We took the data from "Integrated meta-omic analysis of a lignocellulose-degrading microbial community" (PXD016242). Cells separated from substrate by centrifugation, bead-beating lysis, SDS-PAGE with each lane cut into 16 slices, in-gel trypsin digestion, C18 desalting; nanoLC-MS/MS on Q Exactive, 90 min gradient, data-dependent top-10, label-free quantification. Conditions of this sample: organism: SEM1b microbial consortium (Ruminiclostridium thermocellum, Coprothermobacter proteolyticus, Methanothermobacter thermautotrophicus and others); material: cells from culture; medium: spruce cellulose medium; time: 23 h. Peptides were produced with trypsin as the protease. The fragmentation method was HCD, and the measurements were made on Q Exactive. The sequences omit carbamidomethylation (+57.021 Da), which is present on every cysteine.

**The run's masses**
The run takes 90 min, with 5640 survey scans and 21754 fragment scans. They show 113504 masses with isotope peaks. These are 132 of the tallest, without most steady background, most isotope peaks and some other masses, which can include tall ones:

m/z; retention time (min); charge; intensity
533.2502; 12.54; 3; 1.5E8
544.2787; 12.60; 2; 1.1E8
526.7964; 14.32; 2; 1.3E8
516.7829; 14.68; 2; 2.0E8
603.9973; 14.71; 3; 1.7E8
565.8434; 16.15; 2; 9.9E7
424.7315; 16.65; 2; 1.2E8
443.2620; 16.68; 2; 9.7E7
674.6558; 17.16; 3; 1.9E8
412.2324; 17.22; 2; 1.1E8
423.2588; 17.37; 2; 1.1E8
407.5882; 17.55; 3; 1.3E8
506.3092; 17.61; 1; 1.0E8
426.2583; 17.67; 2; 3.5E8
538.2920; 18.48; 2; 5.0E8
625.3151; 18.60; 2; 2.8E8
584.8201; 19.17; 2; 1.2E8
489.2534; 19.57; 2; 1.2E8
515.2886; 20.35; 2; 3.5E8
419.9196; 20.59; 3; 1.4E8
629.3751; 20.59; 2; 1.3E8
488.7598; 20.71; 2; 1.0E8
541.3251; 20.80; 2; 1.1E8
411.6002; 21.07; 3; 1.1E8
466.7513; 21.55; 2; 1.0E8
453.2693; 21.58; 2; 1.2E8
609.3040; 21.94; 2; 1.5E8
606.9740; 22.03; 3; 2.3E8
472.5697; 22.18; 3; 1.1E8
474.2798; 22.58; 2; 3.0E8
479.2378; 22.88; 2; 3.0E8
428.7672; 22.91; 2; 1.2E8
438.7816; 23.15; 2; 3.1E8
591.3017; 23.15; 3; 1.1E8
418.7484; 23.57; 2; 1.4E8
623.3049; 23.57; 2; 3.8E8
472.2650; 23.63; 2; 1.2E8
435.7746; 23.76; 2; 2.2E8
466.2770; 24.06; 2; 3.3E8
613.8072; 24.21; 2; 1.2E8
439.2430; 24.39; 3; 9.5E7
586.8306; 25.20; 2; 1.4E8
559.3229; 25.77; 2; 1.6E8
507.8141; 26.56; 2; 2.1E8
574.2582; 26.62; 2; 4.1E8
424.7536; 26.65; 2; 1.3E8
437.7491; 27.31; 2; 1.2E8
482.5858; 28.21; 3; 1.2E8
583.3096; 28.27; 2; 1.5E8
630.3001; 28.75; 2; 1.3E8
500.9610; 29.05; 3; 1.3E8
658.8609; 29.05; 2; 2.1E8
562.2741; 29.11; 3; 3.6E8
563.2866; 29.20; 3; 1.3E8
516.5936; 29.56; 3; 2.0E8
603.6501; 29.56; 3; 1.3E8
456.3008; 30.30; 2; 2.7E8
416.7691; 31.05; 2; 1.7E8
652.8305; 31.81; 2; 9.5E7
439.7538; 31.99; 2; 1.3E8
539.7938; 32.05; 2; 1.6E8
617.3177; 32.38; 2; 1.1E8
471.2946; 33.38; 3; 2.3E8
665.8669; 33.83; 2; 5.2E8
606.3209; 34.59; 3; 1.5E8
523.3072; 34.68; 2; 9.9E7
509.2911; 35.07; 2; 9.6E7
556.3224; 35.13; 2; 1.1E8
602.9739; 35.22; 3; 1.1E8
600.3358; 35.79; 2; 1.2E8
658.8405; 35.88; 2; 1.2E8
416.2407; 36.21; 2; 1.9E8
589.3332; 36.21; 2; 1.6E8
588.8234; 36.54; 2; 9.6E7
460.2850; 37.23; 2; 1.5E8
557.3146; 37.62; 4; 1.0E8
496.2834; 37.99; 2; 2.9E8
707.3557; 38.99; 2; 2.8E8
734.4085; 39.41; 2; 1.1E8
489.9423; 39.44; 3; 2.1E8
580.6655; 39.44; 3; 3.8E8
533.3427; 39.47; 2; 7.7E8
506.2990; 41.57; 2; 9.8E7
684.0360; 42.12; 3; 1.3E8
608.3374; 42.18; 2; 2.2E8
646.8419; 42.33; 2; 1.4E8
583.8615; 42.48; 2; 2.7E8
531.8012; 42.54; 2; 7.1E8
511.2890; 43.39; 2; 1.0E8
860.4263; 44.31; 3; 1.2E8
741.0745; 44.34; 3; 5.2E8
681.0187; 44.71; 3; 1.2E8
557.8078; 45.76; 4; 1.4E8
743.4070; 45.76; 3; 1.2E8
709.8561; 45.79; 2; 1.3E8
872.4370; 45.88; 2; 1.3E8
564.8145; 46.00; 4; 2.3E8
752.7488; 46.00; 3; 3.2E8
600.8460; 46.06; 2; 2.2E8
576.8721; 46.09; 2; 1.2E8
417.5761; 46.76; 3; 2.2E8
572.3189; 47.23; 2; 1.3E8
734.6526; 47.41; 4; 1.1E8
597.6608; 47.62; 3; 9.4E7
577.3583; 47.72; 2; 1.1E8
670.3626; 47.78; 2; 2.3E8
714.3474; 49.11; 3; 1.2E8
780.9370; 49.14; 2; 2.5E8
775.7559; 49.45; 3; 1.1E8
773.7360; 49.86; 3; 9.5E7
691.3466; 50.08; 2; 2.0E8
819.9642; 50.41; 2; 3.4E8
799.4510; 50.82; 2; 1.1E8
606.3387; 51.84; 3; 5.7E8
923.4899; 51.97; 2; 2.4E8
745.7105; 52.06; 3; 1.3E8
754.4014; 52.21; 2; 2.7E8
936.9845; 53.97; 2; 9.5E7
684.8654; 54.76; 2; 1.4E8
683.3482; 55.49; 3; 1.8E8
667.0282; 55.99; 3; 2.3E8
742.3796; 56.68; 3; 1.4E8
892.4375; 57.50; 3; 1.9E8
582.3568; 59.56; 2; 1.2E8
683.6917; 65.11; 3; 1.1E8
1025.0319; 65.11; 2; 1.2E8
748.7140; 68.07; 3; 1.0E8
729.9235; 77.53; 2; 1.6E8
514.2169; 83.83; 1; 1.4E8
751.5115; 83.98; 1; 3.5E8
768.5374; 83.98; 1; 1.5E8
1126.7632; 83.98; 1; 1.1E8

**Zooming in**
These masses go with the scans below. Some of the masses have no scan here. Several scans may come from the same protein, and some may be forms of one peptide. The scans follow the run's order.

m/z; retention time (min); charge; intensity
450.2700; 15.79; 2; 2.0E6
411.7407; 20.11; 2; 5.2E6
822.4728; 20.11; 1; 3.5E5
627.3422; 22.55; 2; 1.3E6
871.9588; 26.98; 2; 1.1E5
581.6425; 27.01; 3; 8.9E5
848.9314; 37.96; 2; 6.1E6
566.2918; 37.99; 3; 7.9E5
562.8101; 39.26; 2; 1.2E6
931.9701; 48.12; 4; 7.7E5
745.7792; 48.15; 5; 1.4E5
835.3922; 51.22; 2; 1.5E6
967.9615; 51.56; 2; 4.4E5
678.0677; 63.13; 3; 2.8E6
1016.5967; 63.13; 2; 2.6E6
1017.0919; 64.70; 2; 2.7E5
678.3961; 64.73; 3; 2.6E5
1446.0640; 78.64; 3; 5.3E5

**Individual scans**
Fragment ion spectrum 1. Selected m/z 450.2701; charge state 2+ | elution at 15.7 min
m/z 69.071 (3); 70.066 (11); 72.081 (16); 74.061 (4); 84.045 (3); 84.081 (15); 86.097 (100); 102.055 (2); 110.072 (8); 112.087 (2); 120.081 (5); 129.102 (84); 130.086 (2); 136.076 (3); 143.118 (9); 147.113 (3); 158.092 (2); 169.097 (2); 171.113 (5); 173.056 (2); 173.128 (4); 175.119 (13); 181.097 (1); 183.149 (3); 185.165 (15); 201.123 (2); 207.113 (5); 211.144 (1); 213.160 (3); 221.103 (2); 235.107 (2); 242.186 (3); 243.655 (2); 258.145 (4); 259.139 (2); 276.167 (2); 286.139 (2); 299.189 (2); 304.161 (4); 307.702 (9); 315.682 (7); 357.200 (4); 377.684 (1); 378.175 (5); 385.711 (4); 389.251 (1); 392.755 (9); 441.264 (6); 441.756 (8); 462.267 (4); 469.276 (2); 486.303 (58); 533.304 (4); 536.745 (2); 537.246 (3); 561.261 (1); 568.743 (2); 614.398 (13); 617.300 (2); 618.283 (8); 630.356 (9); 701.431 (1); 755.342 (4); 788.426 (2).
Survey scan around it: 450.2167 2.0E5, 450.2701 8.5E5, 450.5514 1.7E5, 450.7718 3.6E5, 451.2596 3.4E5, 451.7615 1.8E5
Fragment matches:
86.097: immonium L/I
486.303: y(4)
84.081: immonium K-NH3
614.398: y(5)
175.119: y(1)
70.066: immonium P
143.118: int(GI-CO)
307.702: y(5)^2+
392.755: y(7)^2+
441.756: parent-NH3^2+
441.264: parent-H2O^2+
171.113: int(GI)
258.145: a(3)
74.061: immonium T
242.186: int(IK)
183.149: int(PI-CO)
158.092: y(1)-NH3
469.276: y(4)-NH3
173.056: b(2)
259.139: y(2)-NH3
299.189: y(5)-NH3^2+
286.139: b(3)
112.087: immonium R-NH3
276.167: y(2)
243.655: y(4)^2+
389.251: y(3)
211.144: int(PI)
ID: N[+0.9840]GIKPITR [secure]

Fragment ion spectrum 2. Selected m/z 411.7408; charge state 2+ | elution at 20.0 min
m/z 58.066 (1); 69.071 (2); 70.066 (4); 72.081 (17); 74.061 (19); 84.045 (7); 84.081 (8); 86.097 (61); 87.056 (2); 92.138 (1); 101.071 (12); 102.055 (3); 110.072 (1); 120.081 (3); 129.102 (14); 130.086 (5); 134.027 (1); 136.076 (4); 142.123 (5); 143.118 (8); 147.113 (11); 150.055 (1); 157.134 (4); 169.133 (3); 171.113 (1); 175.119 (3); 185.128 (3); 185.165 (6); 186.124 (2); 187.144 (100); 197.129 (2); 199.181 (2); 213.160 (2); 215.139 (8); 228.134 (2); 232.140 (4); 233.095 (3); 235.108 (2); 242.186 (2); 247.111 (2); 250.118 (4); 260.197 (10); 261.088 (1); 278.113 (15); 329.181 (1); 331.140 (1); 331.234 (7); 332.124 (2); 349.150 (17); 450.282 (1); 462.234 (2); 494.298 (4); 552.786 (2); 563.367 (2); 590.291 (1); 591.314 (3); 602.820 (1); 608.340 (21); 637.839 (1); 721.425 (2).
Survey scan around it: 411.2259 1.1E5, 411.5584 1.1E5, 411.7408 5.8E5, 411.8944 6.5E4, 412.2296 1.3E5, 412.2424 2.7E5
Fragment matches:
187.144: a(2)
86.097: immonium L/I
608.340: y(5)
74.061: a(1)
349.150: int(NYA)
278.113: int(NY)
129.102: y(1)-H2O
147.113: y(1)
260.197: y(2)
84.081: immonium K-NH3
215.139: b(2)
331.234: y(3)
130.086: y(1)-NH3
250.118: int(NY-CO)
494.298: y(4)
136.076: immonium Y
157.134: int(AL-CO)
185.128: int(AL)
591.314: y(5)-NH3
462.234: int(INYA)
721.425: y(6)
197.129: b(2)-H2O
242.186: y(2)-H2O
228.134: int(IN)
87.056: immonium N
235.108: int(YA)
329.181: b(3)
ID: TINYALK [secure]

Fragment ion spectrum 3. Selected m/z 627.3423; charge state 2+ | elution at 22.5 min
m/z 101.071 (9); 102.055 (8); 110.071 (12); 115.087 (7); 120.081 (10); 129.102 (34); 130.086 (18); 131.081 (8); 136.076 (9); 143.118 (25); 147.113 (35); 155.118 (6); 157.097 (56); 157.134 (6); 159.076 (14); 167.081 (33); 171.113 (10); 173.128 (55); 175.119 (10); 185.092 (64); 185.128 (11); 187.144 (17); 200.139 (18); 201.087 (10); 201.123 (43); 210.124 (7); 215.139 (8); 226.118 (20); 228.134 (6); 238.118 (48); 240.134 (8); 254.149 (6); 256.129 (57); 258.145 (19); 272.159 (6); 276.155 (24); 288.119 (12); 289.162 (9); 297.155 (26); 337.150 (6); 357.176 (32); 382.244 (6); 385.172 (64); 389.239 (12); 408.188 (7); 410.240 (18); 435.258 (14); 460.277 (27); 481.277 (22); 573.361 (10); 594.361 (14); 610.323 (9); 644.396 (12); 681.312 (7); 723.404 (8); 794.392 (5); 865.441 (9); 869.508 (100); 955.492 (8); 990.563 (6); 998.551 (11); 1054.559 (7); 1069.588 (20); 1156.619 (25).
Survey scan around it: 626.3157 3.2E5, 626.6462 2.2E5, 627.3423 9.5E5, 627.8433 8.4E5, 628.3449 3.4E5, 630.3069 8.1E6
Fragment matches:
869.508: y(8)
185.092: b(2)
385.172: b(4)
256.129: b(3)
157.097: a(2)
238.118: b(3)-H2O
147.113: y(1)
129.102: y(1)-H2O
167.081: b(2)-H2O
357.176: a(4)
460.277: y(4)
297.155: int(PQA)
1156.619: y(11)
276.155: y(2)
481.277: int(PQAIA)
226.118: int(PQ)
1069.588: y(10)
258.145: y(2)-H2O
130.086: y(1)-NH3
410.240: int(PQAI)
159.076: int(SA)
435.258: y(8)^2+
594.361: int(PQAIAI)
288.119: int(SAE)
644.396: y(6)
389.239: y(3)
185.128: int(AI)
998.551: y(9)
201.087: int(AE)
573.361: y(5)
101.071: immonium Q
865.441: b(9)
102.055: immonium E
131.081: int(SA-CO)
228.134: a(3)
157.134: int(AI-CO)
ID: PSAEPQAIAIEK [secure]

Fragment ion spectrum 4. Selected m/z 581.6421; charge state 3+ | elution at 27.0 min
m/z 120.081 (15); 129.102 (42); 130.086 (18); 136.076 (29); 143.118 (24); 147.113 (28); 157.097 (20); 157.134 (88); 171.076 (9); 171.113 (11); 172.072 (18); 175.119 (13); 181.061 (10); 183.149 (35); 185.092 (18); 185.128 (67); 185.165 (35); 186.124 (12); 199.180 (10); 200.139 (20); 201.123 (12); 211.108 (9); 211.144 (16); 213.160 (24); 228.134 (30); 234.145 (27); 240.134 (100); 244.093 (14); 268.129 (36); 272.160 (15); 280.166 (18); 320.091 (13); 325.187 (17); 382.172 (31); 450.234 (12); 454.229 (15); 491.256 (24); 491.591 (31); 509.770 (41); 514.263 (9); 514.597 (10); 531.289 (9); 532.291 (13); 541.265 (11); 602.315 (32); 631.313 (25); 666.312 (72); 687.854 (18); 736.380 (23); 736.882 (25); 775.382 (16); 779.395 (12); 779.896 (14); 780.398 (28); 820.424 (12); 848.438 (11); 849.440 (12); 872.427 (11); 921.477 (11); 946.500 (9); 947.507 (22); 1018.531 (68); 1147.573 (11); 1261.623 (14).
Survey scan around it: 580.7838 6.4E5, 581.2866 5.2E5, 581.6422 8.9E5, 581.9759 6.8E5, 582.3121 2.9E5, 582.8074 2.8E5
Fragment matches:
157.134: a(2)
1018.531: y(9)
185.128: b(2)
129.102: y(1)-H2O
509.770: y(9)^2+
491.591: y(13)^3+ 13C
147.113: y(1)
631.313: y(11)^2+
736.882: y(13)^2+ 13C
491.256: y(13)^3+
736.380: y(13)^2+
687.854: y(12)^2+
130.086: y(1)-NH3
325.187: int(PLN)
272.160: b(3)
454.229: int(PLNE)
120.081: immonium F
1261.623: y(11)
779.896: y(14)^2+
820.424: y(7)
921.477: y(8)
1147.573: y(10)
ID: ALSPLNEPTASRPFDK [secure]

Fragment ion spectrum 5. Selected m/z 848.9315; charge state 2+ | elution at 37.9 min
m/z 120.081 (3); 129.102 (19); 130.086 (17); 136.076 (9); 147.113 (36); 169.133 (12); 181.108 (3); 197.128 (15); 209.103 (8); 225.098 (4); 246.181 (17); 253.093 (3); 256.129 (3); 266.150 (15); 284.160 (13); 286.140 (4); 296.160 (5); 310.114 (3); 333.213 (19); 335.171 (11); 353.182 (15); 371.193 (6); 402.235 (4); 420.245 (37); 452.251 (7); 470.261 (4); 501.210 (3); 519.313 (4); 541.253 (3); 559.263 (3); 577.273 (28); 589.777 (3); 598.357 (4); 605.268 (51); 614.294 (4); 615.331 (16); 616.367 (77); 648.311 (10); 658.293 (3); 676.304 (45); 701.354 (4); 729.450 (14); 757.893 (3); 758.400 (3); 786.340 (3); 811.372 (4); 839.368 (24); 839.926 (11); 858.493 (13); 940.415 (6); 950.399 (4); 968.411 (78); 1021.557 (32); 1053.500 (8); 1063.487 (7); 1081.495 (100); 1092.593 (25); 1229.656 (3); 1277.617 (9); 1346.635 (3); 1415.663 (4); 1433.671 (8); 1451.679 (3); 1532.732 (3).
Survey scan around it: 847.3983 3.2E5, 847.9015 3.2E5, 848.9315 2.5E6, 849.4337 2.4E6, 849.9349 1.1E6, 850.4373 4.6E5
Fragment matches:
1081.495: b(10)
968.411: b(9)
616.367: y(6)
605.268: b(6)
676.304: b(7)
420.245: y(4)
147.113: y(1)
1021.557: y(9)
577.273: a(6)
1092.593: y(10)
839.368: b(8)
333.213: y(3)
129.102: y(1)-H2O
130.086: y(1)-NH3
246.181: y(2)
615.331: y(11)^2+
266.150: int(PVS-H2O)
197.128: int(PV)
353.182: b(4)
729.450: y(7)
284.160: int(PVS)
858.493: y(8)
169.133: int(PV-CO)
839.926: parent-H2O^2+
335.171: b(4)-H2O
648.311: a(7)
1277.617: b(12)
136.076: immonium Y
209.103: int(HA)
1433.671: b(14)-H2O
1053.500: a(10)
1063.487: b(10)-H2O
371.193: int(PVSS)
940.415: a(9)
296.160: b(3)
811.372: a(8)
286.140: int(LGD)
701.354: y(13)^2+
950.399: b(9)-H2O
402.235: y(4)-H2O
470.261: int(PVSSV)
519.313: y(5)
598.357: y(6)-H2O
225.098: int(DH-CO)
589.777: b(11)^2+
758.400: y(14)^2+ 13C
1229.656: y(11)
181.108: int(HA-CO)
658.293: b(7)-H2O
310.114: int(GDH)
757.893: y(14)^2+
501.210: int(HAYE)
253.093: int(DH)
1346.635: b(13)-H2O
1532.732: b(15)-H2O
1451.679: b(14)
541.253: b(10)^2+
ID: [-17.0265]-QALGDHAYEIPVSSVK [secure]

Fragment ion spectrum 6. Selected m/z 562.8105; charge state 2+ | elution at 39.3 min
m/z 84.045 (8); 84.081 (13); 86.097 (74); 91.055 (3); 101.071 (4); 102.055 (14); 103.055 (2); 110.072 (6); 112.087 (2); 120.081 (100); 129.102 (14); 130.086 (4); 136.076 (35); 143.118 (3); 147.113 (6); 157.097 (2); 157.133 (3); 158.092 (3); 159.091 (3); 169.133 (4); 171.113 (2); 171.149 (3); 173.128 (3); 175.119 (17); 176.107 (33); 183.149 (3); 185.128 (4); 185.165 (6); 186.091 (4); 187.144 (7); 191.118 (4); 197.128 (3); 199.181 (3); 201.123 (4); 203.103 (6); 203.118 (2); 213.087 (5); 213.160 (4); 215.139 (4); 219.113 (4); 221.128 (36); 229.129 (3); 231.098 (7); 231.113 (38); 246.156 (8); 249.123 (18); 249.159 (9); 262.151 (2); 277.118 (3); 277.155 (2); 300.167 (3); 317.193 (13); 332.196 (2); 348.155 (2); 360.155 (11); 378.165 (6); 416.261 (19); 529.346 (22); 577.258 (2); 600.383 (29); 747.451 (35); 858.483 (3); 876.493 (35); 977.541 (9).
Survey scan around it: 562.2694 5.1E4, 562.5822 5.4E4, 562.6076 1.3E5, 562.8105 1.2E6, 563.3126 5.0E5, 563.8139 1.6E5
Fragment matches:
120.081: immonium F
86.097: immonium L/I
231.113: b(2)-H2O
221.128: a(2)
747.451: y(7)
876.493: y(8)
600.383: y(6)
529.346: y(5)
416.261: y(4)
249.123: b(2)
175.119: y(1)
317.193: y(3)
360.155: b(3)-H2O
977.541: y(9)
246.156: y(2)
231.098: int(TQ[+0.9840])
378.165: b(3)
203.103: int(TQ[+0.9840]-CO)
185.165: int(LV-CO)
213.087: int(TQ[+0.9840]-H2O)
219.113: int(FA)
213.160: int(LV)
185.128: int(AL)
191.118: int(FA-CO)
157.133: int(AL-CO)
143.118: int(VA-CO)
300.167: y(3)-NH3
277.118: int(Q[+0.9840]F)
158.092: y(1)-NH3
229.129: y(2)-NH3
348.155: int(Q[+0.9840]FA)
112.087: immonium R-NH3
171.113: int(VA)
332.196: int(FAL)
ID: FTQ[+0.9840]FALVAAR [secure]

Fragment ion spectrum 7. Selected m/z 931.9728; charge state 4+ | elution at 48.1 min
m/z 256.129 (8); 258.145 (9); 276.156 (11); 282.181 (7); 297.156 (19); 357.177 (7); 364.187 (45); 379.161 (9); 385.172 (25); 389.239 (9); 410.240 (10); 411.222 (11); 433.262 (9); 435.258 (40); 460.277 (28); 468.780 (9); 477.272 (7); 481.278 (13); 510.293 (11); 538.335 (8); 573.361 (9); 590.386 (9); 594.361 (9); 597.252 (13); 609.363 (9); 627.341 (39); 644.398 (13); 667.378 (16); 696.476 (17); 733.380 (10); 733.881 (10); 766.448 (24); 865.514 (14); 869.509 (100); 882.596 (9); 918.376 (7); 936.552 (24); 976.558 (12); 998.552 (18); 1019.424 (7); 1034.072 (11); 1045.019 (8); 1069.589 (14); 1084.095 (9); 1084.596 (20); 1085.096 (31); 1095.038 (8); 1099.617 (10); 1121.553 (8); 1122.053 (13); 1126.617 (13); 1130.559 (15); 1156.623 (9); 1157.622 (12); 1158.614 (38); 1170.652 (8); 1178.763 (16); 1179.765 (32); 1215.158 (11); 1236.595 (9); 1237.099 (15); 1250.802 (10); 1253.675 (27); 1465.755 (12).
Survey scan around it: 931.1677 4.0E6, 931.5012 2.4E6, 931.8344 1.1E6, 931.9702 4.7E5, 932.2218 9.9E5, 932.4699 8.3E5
Relative to scan 3, this peptide measures about 2471.19 Da heavier. The peaks in common include scan 3's y(4), y(5), y(6), y(8), y(8)^2+, y(9), y(10) and y(11).
Fragment matches:
869.509: y(8)
435.258: y(8)^2+
627.341: y(12)^2+
460.277: y(4)
1253.675: y(12)
385.172: int(TAPD)
936.552: b(10)
766.448: b(8)
297.156: int(PQA)
998.552: y(9)
667.378: b(7)
1237.099: b(24)^2+ 13C
1130.559: b(22)^2+
1069.589: y(10)
865.514: b(9)
644.398: y(6)
481.278: int(PQAIA)
1122.053: b(22)-NH3^2+
597.252: int(PDPSAE)
1157.622: y(11) 13C
1465.755: y(14)
276.156: y(2)
510.293: int(PLAEV)
411.222: int(PLAE)
1099.617: b(11)
733.881: y(14)^2+ 13C
410.240: int(PQAI)
733.380: y(14)^2+
609.363: int(PLAEVV)
433.262: b(9)^2+
1156.623: y(11)
468.780: b(10)^2+
258.145: y(2)-H2O
1236.595: b(24)^2+
573.361: y(5)
389.239: y(3)
594.361: int(PQAIAI)
1121.553: b(22)-H2O^2+
256.129: int(PSA)
1170.652: b(12)
538.335: b(6)
1095.038: b(21)^2+
282.181: int(PLA)
ID: GAKPLAEVVAYAATCDAYHVTAPDPSAEPQAIAIEK [secure]

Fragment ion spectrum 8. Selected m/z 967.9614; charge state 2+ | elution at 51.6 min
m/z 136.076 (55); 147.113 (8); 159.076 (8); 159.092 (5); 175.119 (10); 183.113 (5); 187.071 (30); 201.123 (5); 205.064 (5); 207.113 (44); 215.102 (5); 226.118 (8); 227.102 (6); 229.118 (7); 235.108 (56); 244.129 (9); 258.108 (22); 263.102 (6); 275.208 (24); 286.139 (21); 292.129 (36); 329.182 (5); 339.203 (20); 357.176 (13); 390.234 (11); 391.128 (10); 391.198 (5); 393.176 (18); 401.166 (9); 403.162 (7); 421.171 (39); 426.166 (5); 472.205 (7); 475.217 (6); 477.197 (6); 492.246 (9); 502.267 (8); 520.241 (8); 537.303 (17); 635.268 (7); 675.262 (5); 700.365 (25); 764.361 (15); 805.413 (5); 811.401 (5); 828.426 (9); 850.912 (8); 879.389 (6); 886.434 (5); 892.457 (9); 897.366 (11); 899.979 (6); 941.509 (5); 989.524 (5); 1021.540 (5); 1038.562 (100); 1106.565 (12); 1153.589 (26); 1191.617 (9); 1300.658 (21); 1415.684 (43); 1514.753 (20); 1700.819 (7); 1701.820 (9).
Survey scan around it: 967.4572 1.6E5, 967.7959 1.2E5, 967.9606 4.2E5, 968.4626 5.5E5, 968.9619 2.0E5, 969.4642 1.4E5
Fragment matches:
1038.562: y(8)
235.108: b(2)
136.076: immonium Y
207.113: a(2)
1415.684: y(11)
421.171: b(4)
292.129: b(3)
187.071: int(GE)
1153.589: y(9)
700.365: y(5)
275.208: y(2)
258.108: int(AGE)
286.139: int(GEV)
1300.658: y(10)
339.203: int(PLQ)
1514.753: y(12)
393.176: a(4)
537.303: y(4)
764.361: int(PLQYFD)
357.176: int(AGEV)
390.234: y(3)
897.366: b(8)
244.129: int(DK)
828.426: y(6)
401.166: int(GEVD)
1701.820: y(14) 13C
492.246: a(5)
520.241: b(5)
502.267: int(PLQY)
147.113: y(1)
850.912: y(14)^2+
159.076: int(GE-CO)
229.118: int(EV)
1700.819: y(14)
635.268: b(6)
403.162: b(4)-H2O
477.197: int(VDFD)
263.102: int(DF)
201.123: int(EV-CO)
215.102: int(VD)
941.509: y(7)
811.401: y(6)-NH3
886.434: y(15)^2+
1021.540: y(8)-NH3
391.198: int(FDK)
426.166: int(YFD)
ID: YAGEVDFDPLQYFDKK [secure]

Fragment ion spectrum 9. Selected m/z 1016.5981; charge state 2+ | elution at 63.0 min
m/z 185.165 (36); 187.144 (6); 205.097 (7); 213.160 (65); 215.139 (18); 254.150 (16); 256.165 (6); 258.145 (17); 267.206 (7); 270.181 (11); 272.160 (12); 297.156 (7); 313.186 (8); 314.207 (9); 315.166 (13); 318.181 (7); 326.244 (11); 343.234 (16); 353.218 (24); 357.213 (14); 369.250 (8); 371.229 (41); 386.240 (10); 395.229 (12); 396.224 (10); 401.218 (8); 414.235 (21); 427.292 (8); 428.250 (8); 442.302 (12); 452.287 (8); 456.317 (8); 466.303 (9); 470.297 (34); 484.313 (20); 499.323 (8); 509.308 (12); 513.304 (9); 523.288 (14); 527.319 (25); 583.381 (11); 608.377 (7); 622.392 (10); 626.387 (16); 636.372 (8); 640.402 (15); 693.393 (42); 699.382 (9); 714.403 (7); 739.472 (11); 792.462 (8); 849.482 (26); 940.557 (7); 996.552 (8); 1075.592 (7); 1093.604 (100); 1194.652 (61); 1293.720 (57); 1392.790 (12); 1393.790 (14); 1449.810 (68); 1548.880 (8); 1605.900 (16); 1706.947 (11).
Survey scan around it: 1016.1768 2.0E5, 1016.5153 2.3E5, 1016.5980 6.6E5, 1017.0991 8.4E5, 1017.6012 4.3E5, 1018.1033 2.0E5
Fragment matches:
1093.604: y(10)
1449.810: y(14)
213.160: b(2)
1194.652: y(11)
1293.720: y(12)
693.393: y(6)
371.229: int(VITG)
185.165: a(2)
849.482: y(8)
484.313: b(5)
215.139: int(IT)
258.145: int(TGV)
1605.900: y(16)
254.150: int(ITG-H2O)
640.402: b(7)
357.213: int(GVVT)
1393.790: y(13) 13C
523.288: y(4)
315.166: int(TGVG)
1392.790: y(13)
272.160: int(ITG)
395.229: y(3)
326.244: b(3)
583.381: b(6)
270.181: int(VGL)
739.472: b(8)
1706.947: y(17)
622.392: b(7)-H2O
466.303: b(5)-H2O
314.207: int(VIT)
456.317: a(5)
427.292: b(4)
792.462: y(7)
636.372: y(5)
401.218: int(PFGV)
996.552: y(9)
1548.880: y(15)
313.186: int(GVGV)
205.097: int(FG)
1075.592: y(10)-H2O
187.144: int(IT-CO)
256.165: int(VGV)
ID: IVITGVGVVTPFGVGLQTFK [secure]

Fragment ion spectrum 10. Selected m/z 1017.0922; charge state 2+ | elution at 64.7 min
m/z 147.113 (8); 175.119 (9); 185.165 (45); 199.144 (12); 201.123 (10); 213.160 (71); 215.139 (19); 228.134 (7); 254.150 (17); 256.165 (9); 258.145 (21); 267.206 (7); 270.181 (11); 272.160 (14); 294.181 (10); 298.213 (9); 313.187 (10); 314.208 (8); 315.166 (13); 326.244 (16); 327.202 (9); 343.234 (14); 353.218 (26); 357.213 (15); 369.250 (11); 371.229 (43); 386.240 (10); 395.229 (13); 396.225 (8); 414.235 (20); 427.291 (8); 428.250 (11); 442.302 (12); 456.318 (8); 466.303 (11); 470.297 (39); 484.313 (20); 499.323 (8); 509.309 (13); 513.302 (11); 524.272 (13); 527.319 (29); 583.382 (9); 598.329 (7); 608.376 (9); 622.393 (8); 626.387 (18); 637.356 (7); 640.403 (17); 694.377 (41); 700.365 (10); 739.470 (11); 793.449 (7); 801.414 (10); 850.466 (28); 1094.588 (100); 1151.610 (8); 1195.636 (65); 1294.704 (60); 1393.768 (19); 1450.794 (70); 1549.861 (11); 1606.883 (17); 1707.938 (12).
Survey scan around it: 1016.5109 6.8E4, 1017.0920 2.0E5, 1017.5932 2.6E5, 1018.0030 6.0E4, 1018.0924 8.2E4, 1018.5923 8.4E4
Against scan 9, this peptide measures about 0.99 Da heavier. The peaks in common include that scan's b(2), b(3), b(4), b(5), b(6), b(7), b(8) and y(3). Moved by the same mass: that scan's y(4) to 524.272, y(5) to 637.356, y(6) to 694.377, y(7) to 793.449, y(8) to 850.466.
Fragment matches:
1094.588: y(10)
213.160: b(2)
1450.794: y(14)
1195.636: y(11)
1294.704: y(12)
185.165: a(2)
371.229: int(VITG)
694.377: y(6)
850.466: y(8)
258.145: int(TGV)
484.313: b(5)
215.139: int(IT)
1393.768: y(13)
640.403: b(7)
254.150: int(ITG-H2O)
1606.883: y(16)
326.244: b(3)
357.213: int(GVVT)
272.160: int(ITG)
395.229: y(3)
315.166: int(TGVG)
524.272: y(4)
199.144: int(VV)
1707.938: y(17)
270.181: int(VGL)
1549.861: y(15)
739.470: b(8)
466.303: b(5)-H2O
201.123: int(VT)
294.181: y(2)
313.187: int(GVGV)
583.382: b(6)
256.165: int(VGV)
327.202: int(GVGL)
622.393: b(7)-H2O
147.113: y(1)
314.208: int(VIT)
427.291: b(4)
456.318: a(5)
637.356: y(5)
793.449: y(7)
ID: IVITGVGVVTPFGVGLQ[+0.9840]TFK [secure]

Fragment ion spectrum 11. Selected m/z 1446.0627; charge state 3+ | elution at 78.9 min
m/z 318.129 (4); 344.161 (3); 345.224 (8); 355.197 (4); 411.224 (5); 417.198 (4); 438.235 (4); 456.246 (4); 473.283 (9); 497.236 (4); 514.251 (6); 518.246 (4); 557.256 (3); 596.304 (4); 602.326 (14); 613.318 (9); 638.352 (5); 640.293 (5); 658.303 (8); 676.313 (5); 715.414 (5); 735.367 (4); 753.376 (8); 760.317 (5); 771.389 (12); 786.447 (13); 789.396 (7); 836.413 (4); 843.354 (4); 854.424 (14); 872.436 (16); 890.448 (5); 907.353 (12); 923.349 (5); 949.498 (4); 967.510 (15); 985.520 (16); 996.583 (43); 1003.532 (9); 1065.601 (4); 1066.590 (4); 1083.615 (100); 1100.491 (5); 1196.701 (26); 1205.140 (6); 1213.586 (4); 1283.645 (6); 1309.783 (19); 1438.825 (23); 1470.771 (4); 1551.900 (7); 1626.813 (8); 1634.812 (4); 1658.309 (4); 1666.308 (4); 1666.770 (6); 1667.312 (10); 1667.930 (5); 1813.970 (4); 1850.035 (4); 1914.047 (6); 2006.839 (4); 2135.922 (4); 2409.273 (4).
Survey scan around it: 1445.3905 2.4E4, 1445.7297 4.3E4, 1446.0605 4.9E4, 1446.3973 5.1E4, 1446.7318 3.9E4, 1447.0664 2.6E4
Fragment matches:
872.436: b(16)^2+
1626.813: b(15)-H2O
1283.645: b(12)
514.251: b(5)
638.352: y(5)
411.224: y(3)
1065.601: y(9)
1470.771: y(12)
ID: EAIEAAQLKDVDPYTVGVVFASGM[+15.9949]GGLEYLESQIVNLYTK at M+2 [uncertain] / EAIEAAQLKDVDPYTVGVVFASGM[+15.9949]GGLEYLESQ[+0.9840]IVNLYTK at M+1 [outside chance]
The extra dalton could be deamidation or an isotope peak.

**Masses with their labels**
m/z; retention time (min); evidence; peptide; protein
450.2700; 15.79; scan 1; N[+0.9840]GIKPITR; fabF
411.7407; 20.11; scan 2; TINYALK; fabF
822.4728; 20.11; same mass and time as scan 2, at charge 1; TINYALK; fabF
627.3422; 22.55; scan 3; PSAEPQAIAIEK; fabF
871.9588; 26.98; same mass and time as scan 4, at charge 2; ALSPLNEPTASRPFDK; fabF
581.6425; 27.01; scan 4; ALSPLNEPTASRPFDK; fabF
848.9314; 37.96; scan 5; [-17.0265]-QALGDHAYEIPVSSVK; fabF
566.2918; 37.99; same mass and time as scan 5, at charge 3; [-17.0265]-QALGDHAYEIPVSSVK; fabF
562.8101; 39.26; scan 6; FTQ[+0.9840]FALVAAR; fabF
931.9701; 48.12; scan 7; GAKPLAEVVAYAATCDAYHVTAPDPSAEPQAIAIEK; fabF
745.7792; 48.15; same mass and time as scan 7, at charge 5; GAKPLAEVVAYAATCDAYHVTAPDPSAEPQAIAIEK; fabF
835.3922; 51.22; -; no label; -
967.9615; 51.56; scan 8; YAGEVDFDPLQYFDKK; fabF
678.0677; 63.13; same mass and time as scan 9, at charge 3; IVITGVGVVTPFGVGLQTFK; fabF
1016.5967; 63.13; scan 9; IVITGVGVVTPFGVGLQTFK; fabF
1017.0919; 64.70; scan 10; IVITGVGVVTPFGVGLQ[+0.9840]TFK; fabF
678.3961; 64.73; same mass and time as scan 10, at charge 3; IVITGVGVVTPFGVGLQ[+0.9840]TFK; fabF
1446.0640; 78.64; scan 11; EAIEAAQLKDVDPYTVGVVFASGM[+15.9949]GGLEYLESQIVNLYTK at M+2 (uncertain); fabF, if the peptide is right

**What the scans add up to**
- Scans 1, 2, 3, 4, 5, 6, 7, 8, 9 and 10: 9 peptides of 3-oxoacyl-[acyl-carrier-protein] synthase 2 (fabF, B5Y774, Coprothermobacter proteolyticus). These scans cover residues 4-23, 31-38, 46-61, 69-78, 202-217, 243-278, 313-328 and 381-387 of its 406 residues. Scan 11 may belong here too.